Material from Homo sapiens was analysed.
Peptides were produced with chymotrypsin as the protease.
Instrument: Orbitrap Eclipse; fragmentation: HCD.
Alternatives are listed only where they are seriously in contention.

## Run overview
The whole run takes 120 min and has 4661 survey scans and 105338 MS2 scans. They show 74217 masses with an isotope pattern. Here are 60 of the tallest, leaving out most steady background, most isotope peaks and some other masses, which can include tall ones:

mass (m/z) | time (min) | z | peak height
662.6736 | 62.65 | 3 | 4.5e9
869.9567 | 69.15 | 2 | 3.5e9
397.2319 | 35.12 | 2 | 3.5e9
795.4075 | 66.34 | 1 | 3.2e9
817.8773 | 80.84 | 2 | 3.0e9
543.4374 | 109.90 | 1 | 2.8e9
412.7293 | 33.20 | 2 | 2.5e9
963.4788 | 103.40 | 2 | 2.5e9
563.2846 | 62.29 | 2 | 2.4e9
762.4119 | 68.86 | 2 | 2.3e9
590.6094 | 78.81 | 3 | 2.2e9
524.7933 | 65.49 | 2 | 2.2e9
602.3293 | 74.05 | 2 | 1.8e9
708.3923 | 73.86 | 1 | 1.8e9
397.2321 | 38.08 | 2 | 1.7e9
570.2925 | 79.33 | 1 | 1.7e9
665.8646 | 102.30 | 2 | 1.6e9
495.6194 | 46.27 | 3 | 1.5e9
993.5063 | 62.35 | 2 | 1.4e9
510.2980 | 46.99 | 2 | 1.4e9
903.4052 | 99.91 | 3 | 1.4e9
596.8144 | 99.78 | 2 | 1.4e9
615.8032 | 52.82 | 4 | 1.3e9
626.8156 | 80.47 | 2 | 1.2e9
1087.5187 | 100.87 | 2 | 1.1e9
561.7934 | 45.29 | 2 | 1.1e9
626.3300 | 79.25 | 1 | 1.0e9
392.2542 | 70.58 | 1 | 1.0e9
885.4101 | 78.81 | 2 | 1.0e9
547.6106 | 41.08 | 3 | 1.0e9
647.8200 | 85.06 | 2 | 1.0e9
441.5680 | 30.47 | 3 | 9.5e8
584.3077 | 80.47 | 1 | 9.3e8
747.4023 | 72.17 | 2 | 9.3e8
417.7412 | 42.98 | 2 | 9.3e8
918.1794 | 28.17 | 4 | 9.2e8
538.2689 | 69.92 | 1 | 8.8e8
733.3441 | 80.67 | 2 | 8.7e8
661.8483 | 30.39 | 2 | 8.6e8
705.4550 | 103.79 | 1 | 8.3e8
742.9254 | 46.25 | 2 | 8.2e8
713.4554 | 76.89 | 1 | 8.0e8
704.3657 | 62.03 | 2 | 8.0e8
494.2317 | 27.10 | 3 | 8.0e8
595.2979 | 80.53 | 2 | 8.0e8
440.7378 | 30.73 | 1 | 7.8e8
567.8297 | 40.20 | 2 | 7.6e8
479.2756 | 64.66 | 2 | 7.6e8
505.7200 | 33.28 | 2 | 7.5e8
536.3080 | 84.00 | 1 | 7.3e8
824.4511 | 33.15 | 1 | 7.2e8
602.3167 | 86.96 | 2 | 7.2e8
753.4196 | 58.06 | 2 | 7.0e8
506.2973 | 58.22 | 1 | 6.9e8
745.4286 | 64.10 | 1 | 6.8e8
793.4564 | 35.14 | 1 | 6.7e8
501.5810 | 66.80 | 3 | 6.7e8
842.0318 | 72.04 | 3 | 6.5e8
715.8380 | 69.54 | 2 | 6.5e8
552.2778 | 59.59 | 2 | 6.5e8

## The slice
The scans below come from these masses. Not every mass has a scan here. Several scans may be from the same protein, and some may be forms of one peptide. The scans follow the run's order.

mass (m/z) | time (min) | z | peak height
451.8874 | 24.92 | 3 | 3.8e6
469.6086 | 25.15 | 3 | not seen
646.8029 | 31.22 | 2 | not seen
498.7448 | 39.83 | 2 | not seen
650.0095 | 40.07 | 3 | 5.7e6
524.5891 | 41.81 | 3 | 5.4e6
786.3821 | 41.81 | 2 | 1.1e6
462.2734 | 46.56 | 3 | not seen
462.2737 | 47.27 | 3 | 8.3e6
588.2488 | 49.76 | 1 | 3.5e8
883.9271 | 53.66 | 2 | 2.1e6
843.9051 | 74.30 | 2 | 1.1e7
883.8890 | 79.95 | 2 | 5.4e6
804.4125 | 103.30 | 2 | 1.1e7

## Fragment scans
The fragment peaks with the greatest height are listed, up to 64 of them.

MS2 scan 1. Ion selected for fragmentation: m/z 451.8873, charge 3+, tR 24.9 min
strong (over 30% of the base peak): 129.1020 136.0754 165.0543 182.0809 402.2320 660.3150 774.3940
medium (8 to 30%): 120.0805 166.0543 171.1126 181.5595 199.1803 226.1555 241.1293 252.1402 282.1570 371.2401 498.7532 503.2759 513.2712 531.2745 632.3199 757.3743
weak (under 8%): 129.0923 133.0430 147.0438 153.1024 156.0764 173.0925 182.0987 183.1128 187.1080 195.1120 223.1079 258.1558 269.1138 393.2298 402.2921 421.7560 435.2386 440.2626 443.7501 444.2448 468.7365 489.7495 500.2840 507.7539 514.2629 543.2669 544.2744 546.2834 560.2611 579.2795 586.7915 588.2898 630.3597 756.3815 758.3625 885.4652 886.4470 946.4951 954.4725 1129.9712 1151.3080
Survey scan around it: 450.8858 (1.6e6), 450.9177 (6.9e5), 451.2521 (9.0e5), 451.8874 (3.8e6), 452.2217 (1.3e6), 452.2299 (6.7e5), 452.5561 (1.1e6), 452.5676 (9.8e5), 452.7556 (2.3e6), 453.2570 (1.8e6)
Annotated peaks: 136.0754 is immonium Y, 660.3150 is b5, 182.0809 is y1, 632.3199 is a5, 531.2745 is b4, 498.7532 is b8-H2O++, 757.3743 is b6, 371.2401 is b3, 241.1293 is b2-NH3, 513.2712 is int. PKEAS, 503.2759 is a4, 269.1138 is y2, 258.1558 is b2, 885.4652 is b7, 579.2795 is y5-H2O, 586.7915 is b10++, 543.2669 is b9++, 133.0430 is immonium C(cam), 507.7539 is b8++
Plausible peptides:
* TRLC(cam)EPKEASY - 99%
From: Heterochromatin protein 1-binding protein 3 (HP1BP3, Q5SSJ5)

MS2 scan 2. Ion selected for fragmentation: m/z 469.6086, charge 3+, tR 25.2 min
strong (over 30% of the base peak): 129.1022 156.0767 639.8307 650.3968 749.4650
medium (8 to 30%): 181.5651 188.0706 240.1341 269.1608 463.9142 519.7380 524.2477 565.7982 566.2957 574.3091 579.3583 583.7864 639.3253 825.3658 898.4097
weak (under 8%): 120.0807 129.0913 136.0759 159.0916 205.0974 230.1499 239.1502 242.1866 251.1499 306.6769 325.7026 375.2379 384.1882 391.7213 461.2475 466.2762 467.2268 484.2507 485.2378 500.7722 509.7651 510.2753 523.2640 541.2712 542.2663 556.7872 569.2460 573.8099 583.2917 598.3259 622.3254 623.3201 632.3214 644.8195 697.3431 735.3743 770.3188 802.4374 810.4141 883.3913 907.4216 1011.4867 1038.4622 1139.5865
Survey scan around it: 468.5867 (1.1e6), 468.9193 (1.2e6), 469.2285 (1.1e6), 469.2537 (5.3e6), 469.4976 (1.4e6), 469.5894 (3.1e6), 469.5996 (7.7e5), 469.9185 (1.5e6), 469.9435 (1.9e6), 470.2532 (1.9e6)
Annotated peaks: 650.3968 is y5, 749.4650 is y6, 579.3583 is y4, 240.1341 is b2-NH3, 136.0759 is immonium Y, 541.2712 is b6-H2O, 384.1882 is b4-NH3, 375.2379 is y6++, 120.0807 is b2-H2O++, 466.2762 is y3, 325.7026 is y5++, 239.1502 is b2-H2O
Plausible peptides:
* QKSGASVVAIRKY - 90%
From: Heterochromatin protein 1-binding protein 3 (HP1BP3, Q5SSJ5)

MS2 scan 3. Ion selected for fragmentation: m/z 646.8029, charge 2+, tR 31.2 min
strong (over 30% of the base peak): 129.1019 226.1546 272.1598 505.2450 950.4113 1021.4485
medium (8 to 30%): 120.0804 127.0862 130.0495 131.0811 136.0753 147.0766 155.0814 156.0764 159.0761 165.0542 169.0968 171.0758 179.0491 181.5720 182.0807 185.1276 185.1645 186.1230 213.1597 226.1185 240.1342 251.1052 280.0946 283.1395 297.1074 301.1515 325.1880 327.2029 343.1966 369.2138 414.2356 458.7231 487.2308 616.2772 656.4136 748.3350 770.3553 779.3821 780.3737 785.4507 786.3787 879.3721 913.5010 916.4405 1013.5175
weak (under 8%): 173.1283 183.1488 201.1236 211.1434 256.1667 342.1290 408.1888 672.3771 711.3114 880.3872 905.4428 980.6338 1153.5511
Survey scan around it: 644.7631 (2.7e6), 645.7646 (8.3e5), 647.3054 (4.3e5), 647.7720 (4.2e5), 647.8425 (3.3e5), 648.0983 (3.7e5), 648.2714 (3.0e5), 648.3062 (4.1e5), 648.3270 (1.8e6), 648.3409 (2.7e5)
Annotated peaks: 505.2450 is y4, 1021.4485 is y9, 950.4113 is y8, 272.1598 is b3, 879.3721 is y7, 748.3350 is y6, 343.1966 is b4, 159.0761 is b2, 280.0946 is y2, 325.1880 is b4-H2O, 414.2356 is b5, 327.2029 is int. PKT, 179.0491 is y1, 1013.5175 is b10, 131.0811 is a2, 770.3553 is b8-H2O, 616.2772 is y5-H2O, 487.2308 is y4-H2O, 256.1667 is int. AIA, 408.1888 is y3
Plausible peptides:
* SAIAAMNEPKTC(cam) - 99%
From: Heterochromatin protein 1-binding protein 3 (HP1BP3, Q5SSJ5)

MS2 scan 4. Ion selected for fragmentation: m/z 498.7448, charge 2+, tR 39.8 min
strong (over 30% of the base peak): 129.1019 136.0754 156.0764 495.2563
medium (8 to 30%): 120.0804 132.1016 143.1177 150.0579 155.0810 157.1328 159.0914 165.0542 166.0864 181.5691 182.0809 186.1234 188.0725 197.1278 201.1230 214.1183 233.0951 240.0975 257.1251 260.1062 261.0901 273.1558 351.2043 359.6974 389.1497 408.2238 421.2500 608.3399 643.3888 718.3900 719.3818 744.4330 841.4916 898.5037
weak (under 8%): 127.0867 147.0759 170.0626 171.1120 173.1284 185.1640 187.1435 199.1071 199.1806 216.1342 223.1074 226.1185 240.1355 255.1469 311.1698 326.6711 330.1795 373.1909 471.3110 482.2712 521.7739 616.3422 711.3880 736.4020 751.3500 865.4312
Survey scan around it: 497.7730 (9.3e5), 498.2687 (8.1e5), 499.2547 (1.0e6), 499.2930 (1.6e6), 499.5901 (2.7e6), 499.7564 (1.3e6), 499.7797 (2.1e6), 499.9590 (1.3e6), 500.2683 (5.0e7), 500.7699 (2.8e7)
Annotated peaks: 495.2563 is y5, 233.0951 is a2, 261.0901 is b2, 120.0804 is immonium F, 608.3399 is y6, 389.1497 is b3, 166.0864 is y1, 273.1558 is int. SGK, 718.3900 is y7-H2O, 408.2238 is y4, 351.2043 is y3, 359.6974 is y7-H2O++, 736.4020 is y7, 223.1074 is y2, 255.1469 is int. SGK-H2O, 330.1795 is int. SGKG
Plausible peptides:
* MEQISGKGF - 99%
From: Heterochromatin protein 1-binding protein 3 (HP1BP3, Q5SSJ5)

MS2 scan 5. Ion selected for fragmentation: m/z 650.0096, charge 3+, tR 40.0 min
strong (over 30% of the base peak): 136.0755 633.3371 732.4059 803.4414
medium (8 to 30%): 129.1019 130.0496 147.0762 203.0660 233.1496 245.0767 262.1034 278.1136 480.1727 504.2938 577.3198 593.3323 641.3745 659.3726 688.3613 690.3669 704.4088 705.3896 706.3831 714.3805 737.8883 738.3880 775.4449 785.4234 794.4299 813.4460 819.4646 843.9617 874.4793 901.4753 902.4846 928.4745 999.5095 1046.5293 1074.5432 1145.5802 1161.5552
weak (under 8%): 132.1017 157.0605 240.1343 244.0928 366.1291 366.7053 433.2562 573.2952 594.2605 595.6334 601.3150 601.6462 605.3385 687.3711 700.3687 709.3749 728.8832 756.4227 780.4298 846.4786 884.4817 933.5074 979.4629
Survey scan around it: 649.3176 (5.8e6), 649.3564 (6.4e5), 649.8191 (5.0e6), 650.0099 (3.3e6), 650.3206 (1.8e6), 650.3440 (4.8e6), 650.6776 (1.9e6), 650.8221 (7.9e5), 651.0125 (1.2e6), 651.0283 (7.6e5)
Annotated peaks: 633.3371 is b5, 732.4059 is b6, 803.4414 is b7, 136.0755 is immonium Y, 262.1034 is y2, 147.0762 is y1, 1074.5432 is y10, 504.2938 is b4, 1161.5552 is b11, 130.0496 is y1-NH3, 1145.5802 is y11, 1046.5293 is b10, 843.9617 is b16++, 775.4449 is a7, 874.4793 is b8, 245.0767 is y2-NH3, 704.4088 is a6, 794.4299 is b15++, 738.3880 is b14++ isotope, 901.4753 is b17++, 785.4234 is b7-H2O, 737.8883 is b14++, 999.5095 is y9-H2O, 659.3726 is y6, 884.4817 is y8-H2O, 244.0928 is y2-H2O, 605.3385 is a5, 846.4786 is a8, 700.3687 is b13-H2O++, 366.7053 is b6++, 709.3749 is b13++, 728.8832 is b14-H2O++, 433.2562 is b3, 573.2952 is y11++
Plausible peptides:
* RYLAEVAAGDDKKGIVDQ - 99%
From: 14-3-3 protein zeta/delta (YWHAZ, P63104)

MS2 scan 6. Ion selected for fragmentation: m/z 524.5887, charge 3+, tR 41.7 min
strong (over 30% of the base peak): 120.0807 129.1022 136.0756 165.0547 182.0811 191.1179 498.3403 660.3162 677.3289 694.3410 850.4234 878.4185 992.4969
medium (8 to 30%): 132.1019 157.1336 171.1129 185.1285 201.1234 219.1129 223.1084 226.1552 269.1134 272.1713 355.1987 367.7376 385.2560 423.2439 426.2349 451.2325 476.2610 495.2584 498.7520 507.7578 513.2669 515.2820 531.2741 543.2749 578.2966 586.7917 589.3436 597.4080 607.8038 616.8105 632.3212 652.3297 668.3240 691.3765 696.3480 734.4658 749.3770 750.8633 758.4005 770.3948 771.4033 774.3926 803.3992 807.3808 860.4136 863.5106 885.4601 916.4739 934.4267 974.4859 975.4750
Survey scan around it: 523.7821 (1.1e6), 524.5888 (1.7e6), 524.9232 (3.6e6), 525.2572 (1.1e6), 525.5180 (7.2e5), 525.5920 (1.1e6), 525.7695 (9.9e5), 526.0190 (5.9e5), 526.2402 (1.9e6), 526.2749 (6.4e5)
Against scan 1, the neutral mass is about 218.10 Da heavier. The peaks in common include that scan's y1 and y2. Shifted by that mass: scan 1's b2 to 476.2610 (b4 here), b3 to 589.3436 (b5 here), b4 to 749.3770 (b6 here), b5 to 878.4185 (b7 here), b6 to 975.4750 (b8 here).
Annotated peaks: 136.0756 is immonium Y, 878.4185 is b7, 182.0811 is y1, 191.1179 is a2, 120.0807 is immonium F, 677.3289 is y11++, 850.4234 is a7, 694.3410 is y6, 513.2669 is int. PKEAS, 607.8038 is b10-H2O++, 749.3770 is b6, 269.1134 is y2, 226.1552 is int. PK, 616.8105 is b10++, 668.3240 is y11-H2O++, 750.8633 is y12++, 543.2749 is b9-H2O++, 219.1129 is b2, 476.2610 is b4, 652.3297 is b11++, 355.1987 is int. EPK, 426.2349 is int. PKEA, 860.4136 is b7-H2O, 531.2741 is int. TRLC(cam), 589.3436 is b5, 975.4750 is b8
Plausible peptides:
* AFTRLC(cam)EPKEASY - 99%
From: Heterochromatin protein 1-binding protein 3 (HP1BP3, Q5SSJ5)

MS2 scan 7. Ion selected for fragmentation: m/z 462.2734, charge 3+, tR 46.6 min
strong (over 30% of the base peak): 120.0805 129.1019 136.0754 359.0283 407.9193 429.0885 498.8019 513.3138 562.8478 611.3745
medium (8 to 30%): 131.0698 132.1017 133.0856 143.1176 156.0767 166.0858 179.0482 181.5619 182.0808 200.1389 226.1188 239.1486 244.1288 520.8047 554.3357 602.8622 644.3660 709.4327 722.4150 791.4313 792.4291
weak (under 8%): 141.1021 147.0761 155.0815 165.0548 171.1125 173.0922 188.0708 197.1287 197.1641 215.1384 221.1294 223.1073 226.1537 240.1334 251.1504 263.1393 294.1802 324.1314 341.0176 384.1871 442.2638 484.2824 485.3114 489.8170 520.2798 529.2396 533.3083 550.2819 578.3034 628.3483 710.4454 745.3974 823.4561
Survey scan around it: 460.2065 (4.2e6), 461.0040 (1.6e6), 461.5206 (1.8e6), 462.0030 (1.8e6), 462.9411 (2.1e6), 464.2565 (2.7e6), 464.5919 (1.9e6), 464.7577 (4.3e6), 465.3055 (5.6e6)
Annotated peaks: 611.3745 is y10++, 136.0754 is immonium Y, 562.8478 is y9++, 513.3138 is y4, 407.9193 is y10+++, 498.8019 is y8++, 709.4327 is int. PKLRVD, 244.1288 is y2, 226.1188 is y2-H2O, 554.3357 is y9-NH3++, 602.8622 is y10-NH3++, 147.0761 is y1
Plausible peptides:
* YPKLRVDIRPQ - 99%
From: Heterochromatin protein 1-binding protein 3 (HP1BP3, Q5SSJ5)

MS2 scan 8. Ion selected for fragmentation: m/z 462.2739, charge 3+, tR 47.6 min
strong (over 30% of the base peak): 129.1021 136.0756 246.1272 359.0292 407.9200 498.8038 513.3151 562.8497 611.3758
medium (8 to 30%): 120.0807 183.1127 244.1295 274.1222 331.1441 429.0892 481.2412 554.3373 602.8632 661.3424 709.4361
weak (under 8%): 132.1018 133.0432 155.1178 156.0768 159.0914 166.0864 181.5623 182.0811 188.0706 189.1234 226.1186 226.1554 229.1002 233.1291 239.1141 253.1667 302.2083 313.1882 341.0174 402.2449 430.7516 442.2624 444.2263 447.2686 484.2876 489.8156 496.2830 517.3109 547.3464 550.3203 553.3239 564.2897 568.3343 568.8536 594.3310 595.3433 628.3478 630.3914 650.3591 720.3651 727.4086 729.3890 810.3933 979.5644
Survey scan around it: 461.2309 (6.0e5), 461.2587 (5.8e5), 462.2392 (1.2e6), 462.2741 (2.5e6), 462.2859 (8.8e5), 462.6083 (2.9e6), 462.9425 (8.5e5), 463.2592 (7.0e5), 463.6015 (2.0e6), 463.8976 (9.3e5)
Same precursor as scan 7. Shared peaks include that scan's y2, y4, y8++, y9++, y10++ and y10+++.
Annotated peaks: 611.3758 is y10++, 136.0756 is immonium Y, 562.8497 is y9++, 513.3151 is y4, 407.9200 is y10+++, 498.8038 is y8++, 709.4361 is int. PKLRVD, 602.8632 is y10-NH3++, 244.1295 is y2, 554.3373 is y9-NH3++, 226.1186 is y2-H2O, 727.4086 is y6, 226.1554 is int. PK, 628.3478 is y5, 233.1291 is a2, 496.2830 is y4-NH3, 484.2876 is b4-H2O, 979.5644 is y8-NH3, 442.2624 is y7++
Plausible peptides:
* YPKLRVDIRPQ - 99%
From: Heterochromatin protein 1-binding protein 3 (HP1BP3, Q5SSJ5)

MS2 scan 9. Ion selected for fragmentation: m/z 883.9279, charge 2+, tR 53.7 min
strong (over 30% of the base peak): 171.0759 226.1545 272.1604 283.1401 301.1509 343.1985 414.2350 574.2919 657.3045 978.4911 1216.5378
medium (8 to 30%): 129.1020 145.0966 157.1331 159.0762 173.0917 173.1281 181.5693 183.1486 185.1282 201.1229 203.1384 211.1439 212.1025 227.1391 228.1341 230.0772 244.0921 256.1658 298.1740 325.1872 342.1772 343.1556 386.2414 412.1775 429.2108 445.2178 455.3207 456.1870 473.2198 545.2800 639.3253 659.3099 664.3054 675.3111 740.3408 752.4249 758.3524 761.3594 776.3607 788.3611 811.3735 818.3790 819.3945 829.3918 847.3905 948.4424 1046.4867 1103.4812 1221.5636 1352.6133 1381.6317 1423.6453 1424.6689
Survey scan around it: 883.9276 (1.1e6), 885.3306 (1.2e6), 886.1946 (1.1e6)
Annotated peaks: 272.1604 is b3, 978.4911 is y9, 414.2350 is b5, 343.1985 is b4, 185.1282 is y2-H2O, 1221.5636 is y11, 159.0762 is b2, 788.3611 is b8, 1352.6133 is y12, 1423.6453 is y13, 675.3111 is int. PKTC(cam)ST, 256.1658 is int. AIA, 203.1384 is y2, 325.1872 is b4-H2O, 386.2414 is a5, 545.2800 is b6, 659.3099 is b7
Plausible peptides:
* SAIAAMNEPKTC(cam)STTAL selected as M+1 - 99%
From: Heterochromatin protein 1-binding protein 3 (HP1BP3, Q5SSJ5)

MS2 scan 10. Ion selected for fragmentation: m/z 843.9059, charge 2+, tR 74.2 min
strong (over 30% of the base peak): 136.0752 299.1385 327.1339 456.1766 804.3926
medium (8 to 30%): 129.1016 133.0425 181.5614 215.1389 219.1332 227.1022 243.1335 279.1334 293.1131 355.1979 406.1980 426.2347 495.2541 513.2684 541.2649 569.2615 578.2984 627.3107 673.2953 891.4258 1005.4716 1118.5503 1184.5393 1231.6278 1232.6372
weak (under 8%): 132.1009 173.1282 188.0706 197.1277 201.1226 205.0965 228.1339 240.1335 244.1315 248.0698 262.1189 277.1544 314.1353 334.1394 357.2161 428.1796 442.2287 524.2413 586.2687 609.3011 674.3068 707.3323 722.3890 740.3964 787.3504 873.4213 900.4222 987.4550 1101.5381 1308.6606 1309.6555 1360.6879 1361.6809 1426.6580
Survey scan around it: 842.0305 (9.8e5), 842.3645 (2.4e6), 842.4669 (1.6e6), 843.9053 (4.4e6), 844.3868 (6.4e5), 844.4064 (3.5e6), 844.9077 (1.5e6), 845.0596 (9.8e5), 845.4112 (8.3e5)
Annotated peaks: 299.1385 is a2, 327.1339 is b2, 456.1766 is b3, 136.0752 is immonium Y, 804.3926 is y7, 355.1979 is int. PEK, 293.1131 is int. YE, 891.4258 is y8, 1005.4716 is y9, 1118.5503 is y10, 578.2984 is y5, 243.1335 is int. EI, 227.1022 is int. PE, 215.1389 is int. EI-CO, 673.2953 is int. PEKAC(cam)S, 569.2615 is b4, 219.1332 is y2, 426.2347 is int. PEKA, 406.1980 is int. YEI, 1232.6372 is y11 isotope, 541.2649 is a4, 1231.6278 is y11, 133.0425 is immonium C(cam), 442.2287 is int. SPEK, 428.1796 is a3, 987.4550 is y9-H2O, 586.2687 is int. PEKAC(cam), 201.1226 is y2-H2O, 1361.6809 is y12 isotope, 1309.6555 is b11 isotope, 787.3504 is y7-NH3, 228.1339 is int. LN, 1360.6879 is y12, 248.0698 is int. C(cam)S, 132.1009 is y1, 1101.5381 is y10-NH3, 314.1353 is int. SPE, 873.4213 is y8-H2O, 707.3323 is y6, 1308.6606 is b11
Plausible peptides:
* YYEILNSPEKAC(cam)SL - 99%
From: 14-3-3 protein zeta/delta (YWHAZ, P63104) (or a close relative)

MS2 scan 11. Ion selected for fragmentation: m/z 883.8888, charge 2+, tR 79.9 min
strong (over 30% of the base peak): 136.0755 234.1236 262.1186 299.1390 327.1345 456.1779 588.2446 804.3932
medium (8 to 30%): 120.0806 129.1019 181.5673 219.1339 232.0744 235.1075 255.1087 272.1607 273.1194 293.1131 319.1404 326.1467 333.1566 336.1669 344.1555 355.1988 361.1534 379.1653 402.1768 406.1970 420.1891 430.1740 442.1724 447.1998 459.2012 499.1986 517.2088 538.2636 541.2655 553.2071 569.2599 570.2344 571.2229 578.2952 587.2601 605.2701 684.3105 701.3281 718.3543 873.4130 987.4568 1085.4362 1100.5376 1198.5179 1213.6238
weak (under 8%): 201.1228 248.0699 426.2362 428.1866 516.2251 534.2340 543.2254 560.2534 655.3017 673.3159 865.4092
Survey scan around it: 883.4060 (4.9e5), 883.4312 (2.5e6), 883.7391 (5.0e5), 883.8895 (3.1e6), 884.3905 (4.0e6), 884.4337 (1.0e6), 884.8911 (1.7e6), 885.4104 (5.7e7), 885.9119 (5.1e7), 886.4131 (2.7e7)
Relative to scan 10, the neutral mass is about 79.97 Da heavier. The peaks in common include scan 10's b2, b3, b4, y2, y5 and y7. Shifted by that mass: that scan's y9 to 1085.4362, y10 to 1198.5179.
Annotated peaks: 299.1390 is a2, 456.1779 is b3, 327.1345 is b2, 136.0755 is immonium Y, 804.3932 is y7, 987.4568 is y9-H3PO4, 293.1131 is int. YE, 569.2599 is b4, 578.2952 is y5, 447.1998 is int. KAC(cam)S, 873.4130 is y8-H3PO4, 1198.5179 is y10, 1100.5376 is y10-H3PO4, 355.1988 is int. PEK, 219.1339 is y2, 232.0744 is int. AC(cam), 406.1970 is int. YEI, 1085.4362 is y9, 379.1653 is y3, 1213.6238 is y11-H3PO4, 541.2655 is a4, 361.1534 is y3-H2O, 426.2362 is int. PEKA, 428.1866 is a3, 865.4092 is b7-H3PO4, 543.2254 is y9++, 201.1228 is y2-H2O, 248.0699 is int. C(cam)S
Plausible peptides:
* YYEILNS(ph)PEKAC(cam)SL - 99%
From: 14-3-3 protein zeta/delta (YWHAZ, P63104) (or a close relative)

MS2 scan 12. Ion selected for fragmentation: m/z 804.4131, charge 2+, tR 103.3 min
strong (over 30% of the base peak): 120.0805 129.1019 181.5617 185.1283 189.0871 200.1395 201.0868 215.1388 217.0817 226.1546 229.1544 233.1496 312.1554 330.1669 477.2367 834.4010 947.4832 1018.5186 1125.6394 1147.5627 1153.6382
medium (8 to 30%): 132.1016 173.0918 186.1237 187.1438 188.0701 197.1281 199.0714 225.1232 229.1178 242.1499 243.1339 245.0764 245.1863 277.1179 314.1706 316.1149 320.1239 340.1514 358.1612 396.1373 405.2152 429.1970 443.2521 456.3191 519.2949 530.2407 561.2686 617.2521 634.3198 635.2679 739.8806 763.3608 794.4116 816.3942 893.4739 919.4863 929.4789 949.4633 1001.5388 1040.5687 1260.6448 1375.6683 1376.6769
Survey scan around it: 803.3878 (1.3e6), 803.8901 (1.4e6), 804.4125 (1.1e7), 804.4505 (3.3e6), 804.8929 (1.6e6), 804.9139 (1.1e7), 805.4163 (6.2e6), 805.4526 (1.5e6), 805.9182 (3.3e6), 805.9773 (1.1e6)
Annotated peaks: 330.1669 is y3-H2O, 233.1496 is y2, 947.4832 is b9, 834.4010 is b8, 1147.5627 is b11, 120.0805 is immonium F, 215.1388 is y2-H2O, 1018.5186 is b10, 200.1395 is b2, 314.1706 is int. EAI, 634.3198 is b6, 132.1016 is y1, 443.2521 is y4-H2O, 340.1514 is int. ELD-H2O, 429.1970 is int. DEAI, 816.3942 is b8-H2O, 919.4863 is a9, 1260.6448 is b12, 763.3608 is b7, 929.4789 is b9-H2O, 519.2949 is b5, 358.1612 is int. ELD, 316.1149 is int. DEA, 1375.6683 is b13
Plausible peptides:
* AKTAFDEAIAELDTL - 99%
From: 14-3-3 protein zeta/delta (YWHAZ, P63104) (or a close relative)

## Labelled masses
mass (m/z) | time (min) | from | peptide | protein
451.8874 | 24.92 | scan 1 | TRLC(cam)EPKEASY | HP1BP3
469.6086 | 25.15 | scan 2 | QKSGASVVAIRKY | HP1BP3
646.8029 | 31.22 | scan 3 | SAIAAMNEPKTC(cam) | HP1BP3
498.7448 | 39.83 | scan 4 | MEQISGKGF | HP1BP3
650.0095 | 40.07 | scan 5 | RYLAEVAAGDDKKGIVDQ | YWHAZ
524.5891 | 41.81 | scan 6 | AFTRLC(cam)EPKEASY | HP1BP3
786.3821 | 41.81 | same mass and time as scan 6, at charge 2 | AFTRLC(cam)EPKEASY | HP1BP3
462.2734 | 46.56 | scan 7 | YPKLRVDIRPQ | HP1BP3
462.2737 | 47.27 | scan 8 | YPKLRVDIRPQ | HP1BP3
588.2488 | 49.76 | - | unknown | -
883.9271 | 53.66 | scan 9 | SAIAAMNEPKTC(cam)STTAL selected as M+1 | HP1BP3
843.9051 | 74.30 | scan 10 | YYEILNSPEKAC(cam)SL | YWHAZ (or a close relative)
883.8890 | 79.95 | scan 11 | YYEILNS(ph)PEKAC(cam)SL | YWHAZ (or a close relative)
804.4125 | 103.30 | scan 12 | AKTAFDEAIAELDTL | YWHAZ (or a close relative)

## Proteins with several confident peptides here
- Scans 1, 2, 3, 4, 6, 7, 8 and 9: 7 peptides of Heterochromatin protein 1-binding protein 3 (HP1BP3, Q5SSJ5). These scans cover residues 174-186, 266-278, 289-299, 348-364 and 397-405 of its 553 residues.
- Scans 5, 10, 11 and 12: 3 peptides of 14-3-3 protein zeta/delta (YWHAZ, P63104). These scans cover residues 127-144 and 178-206 of its 245 residues. 2 of the peptides could also come from a close relative.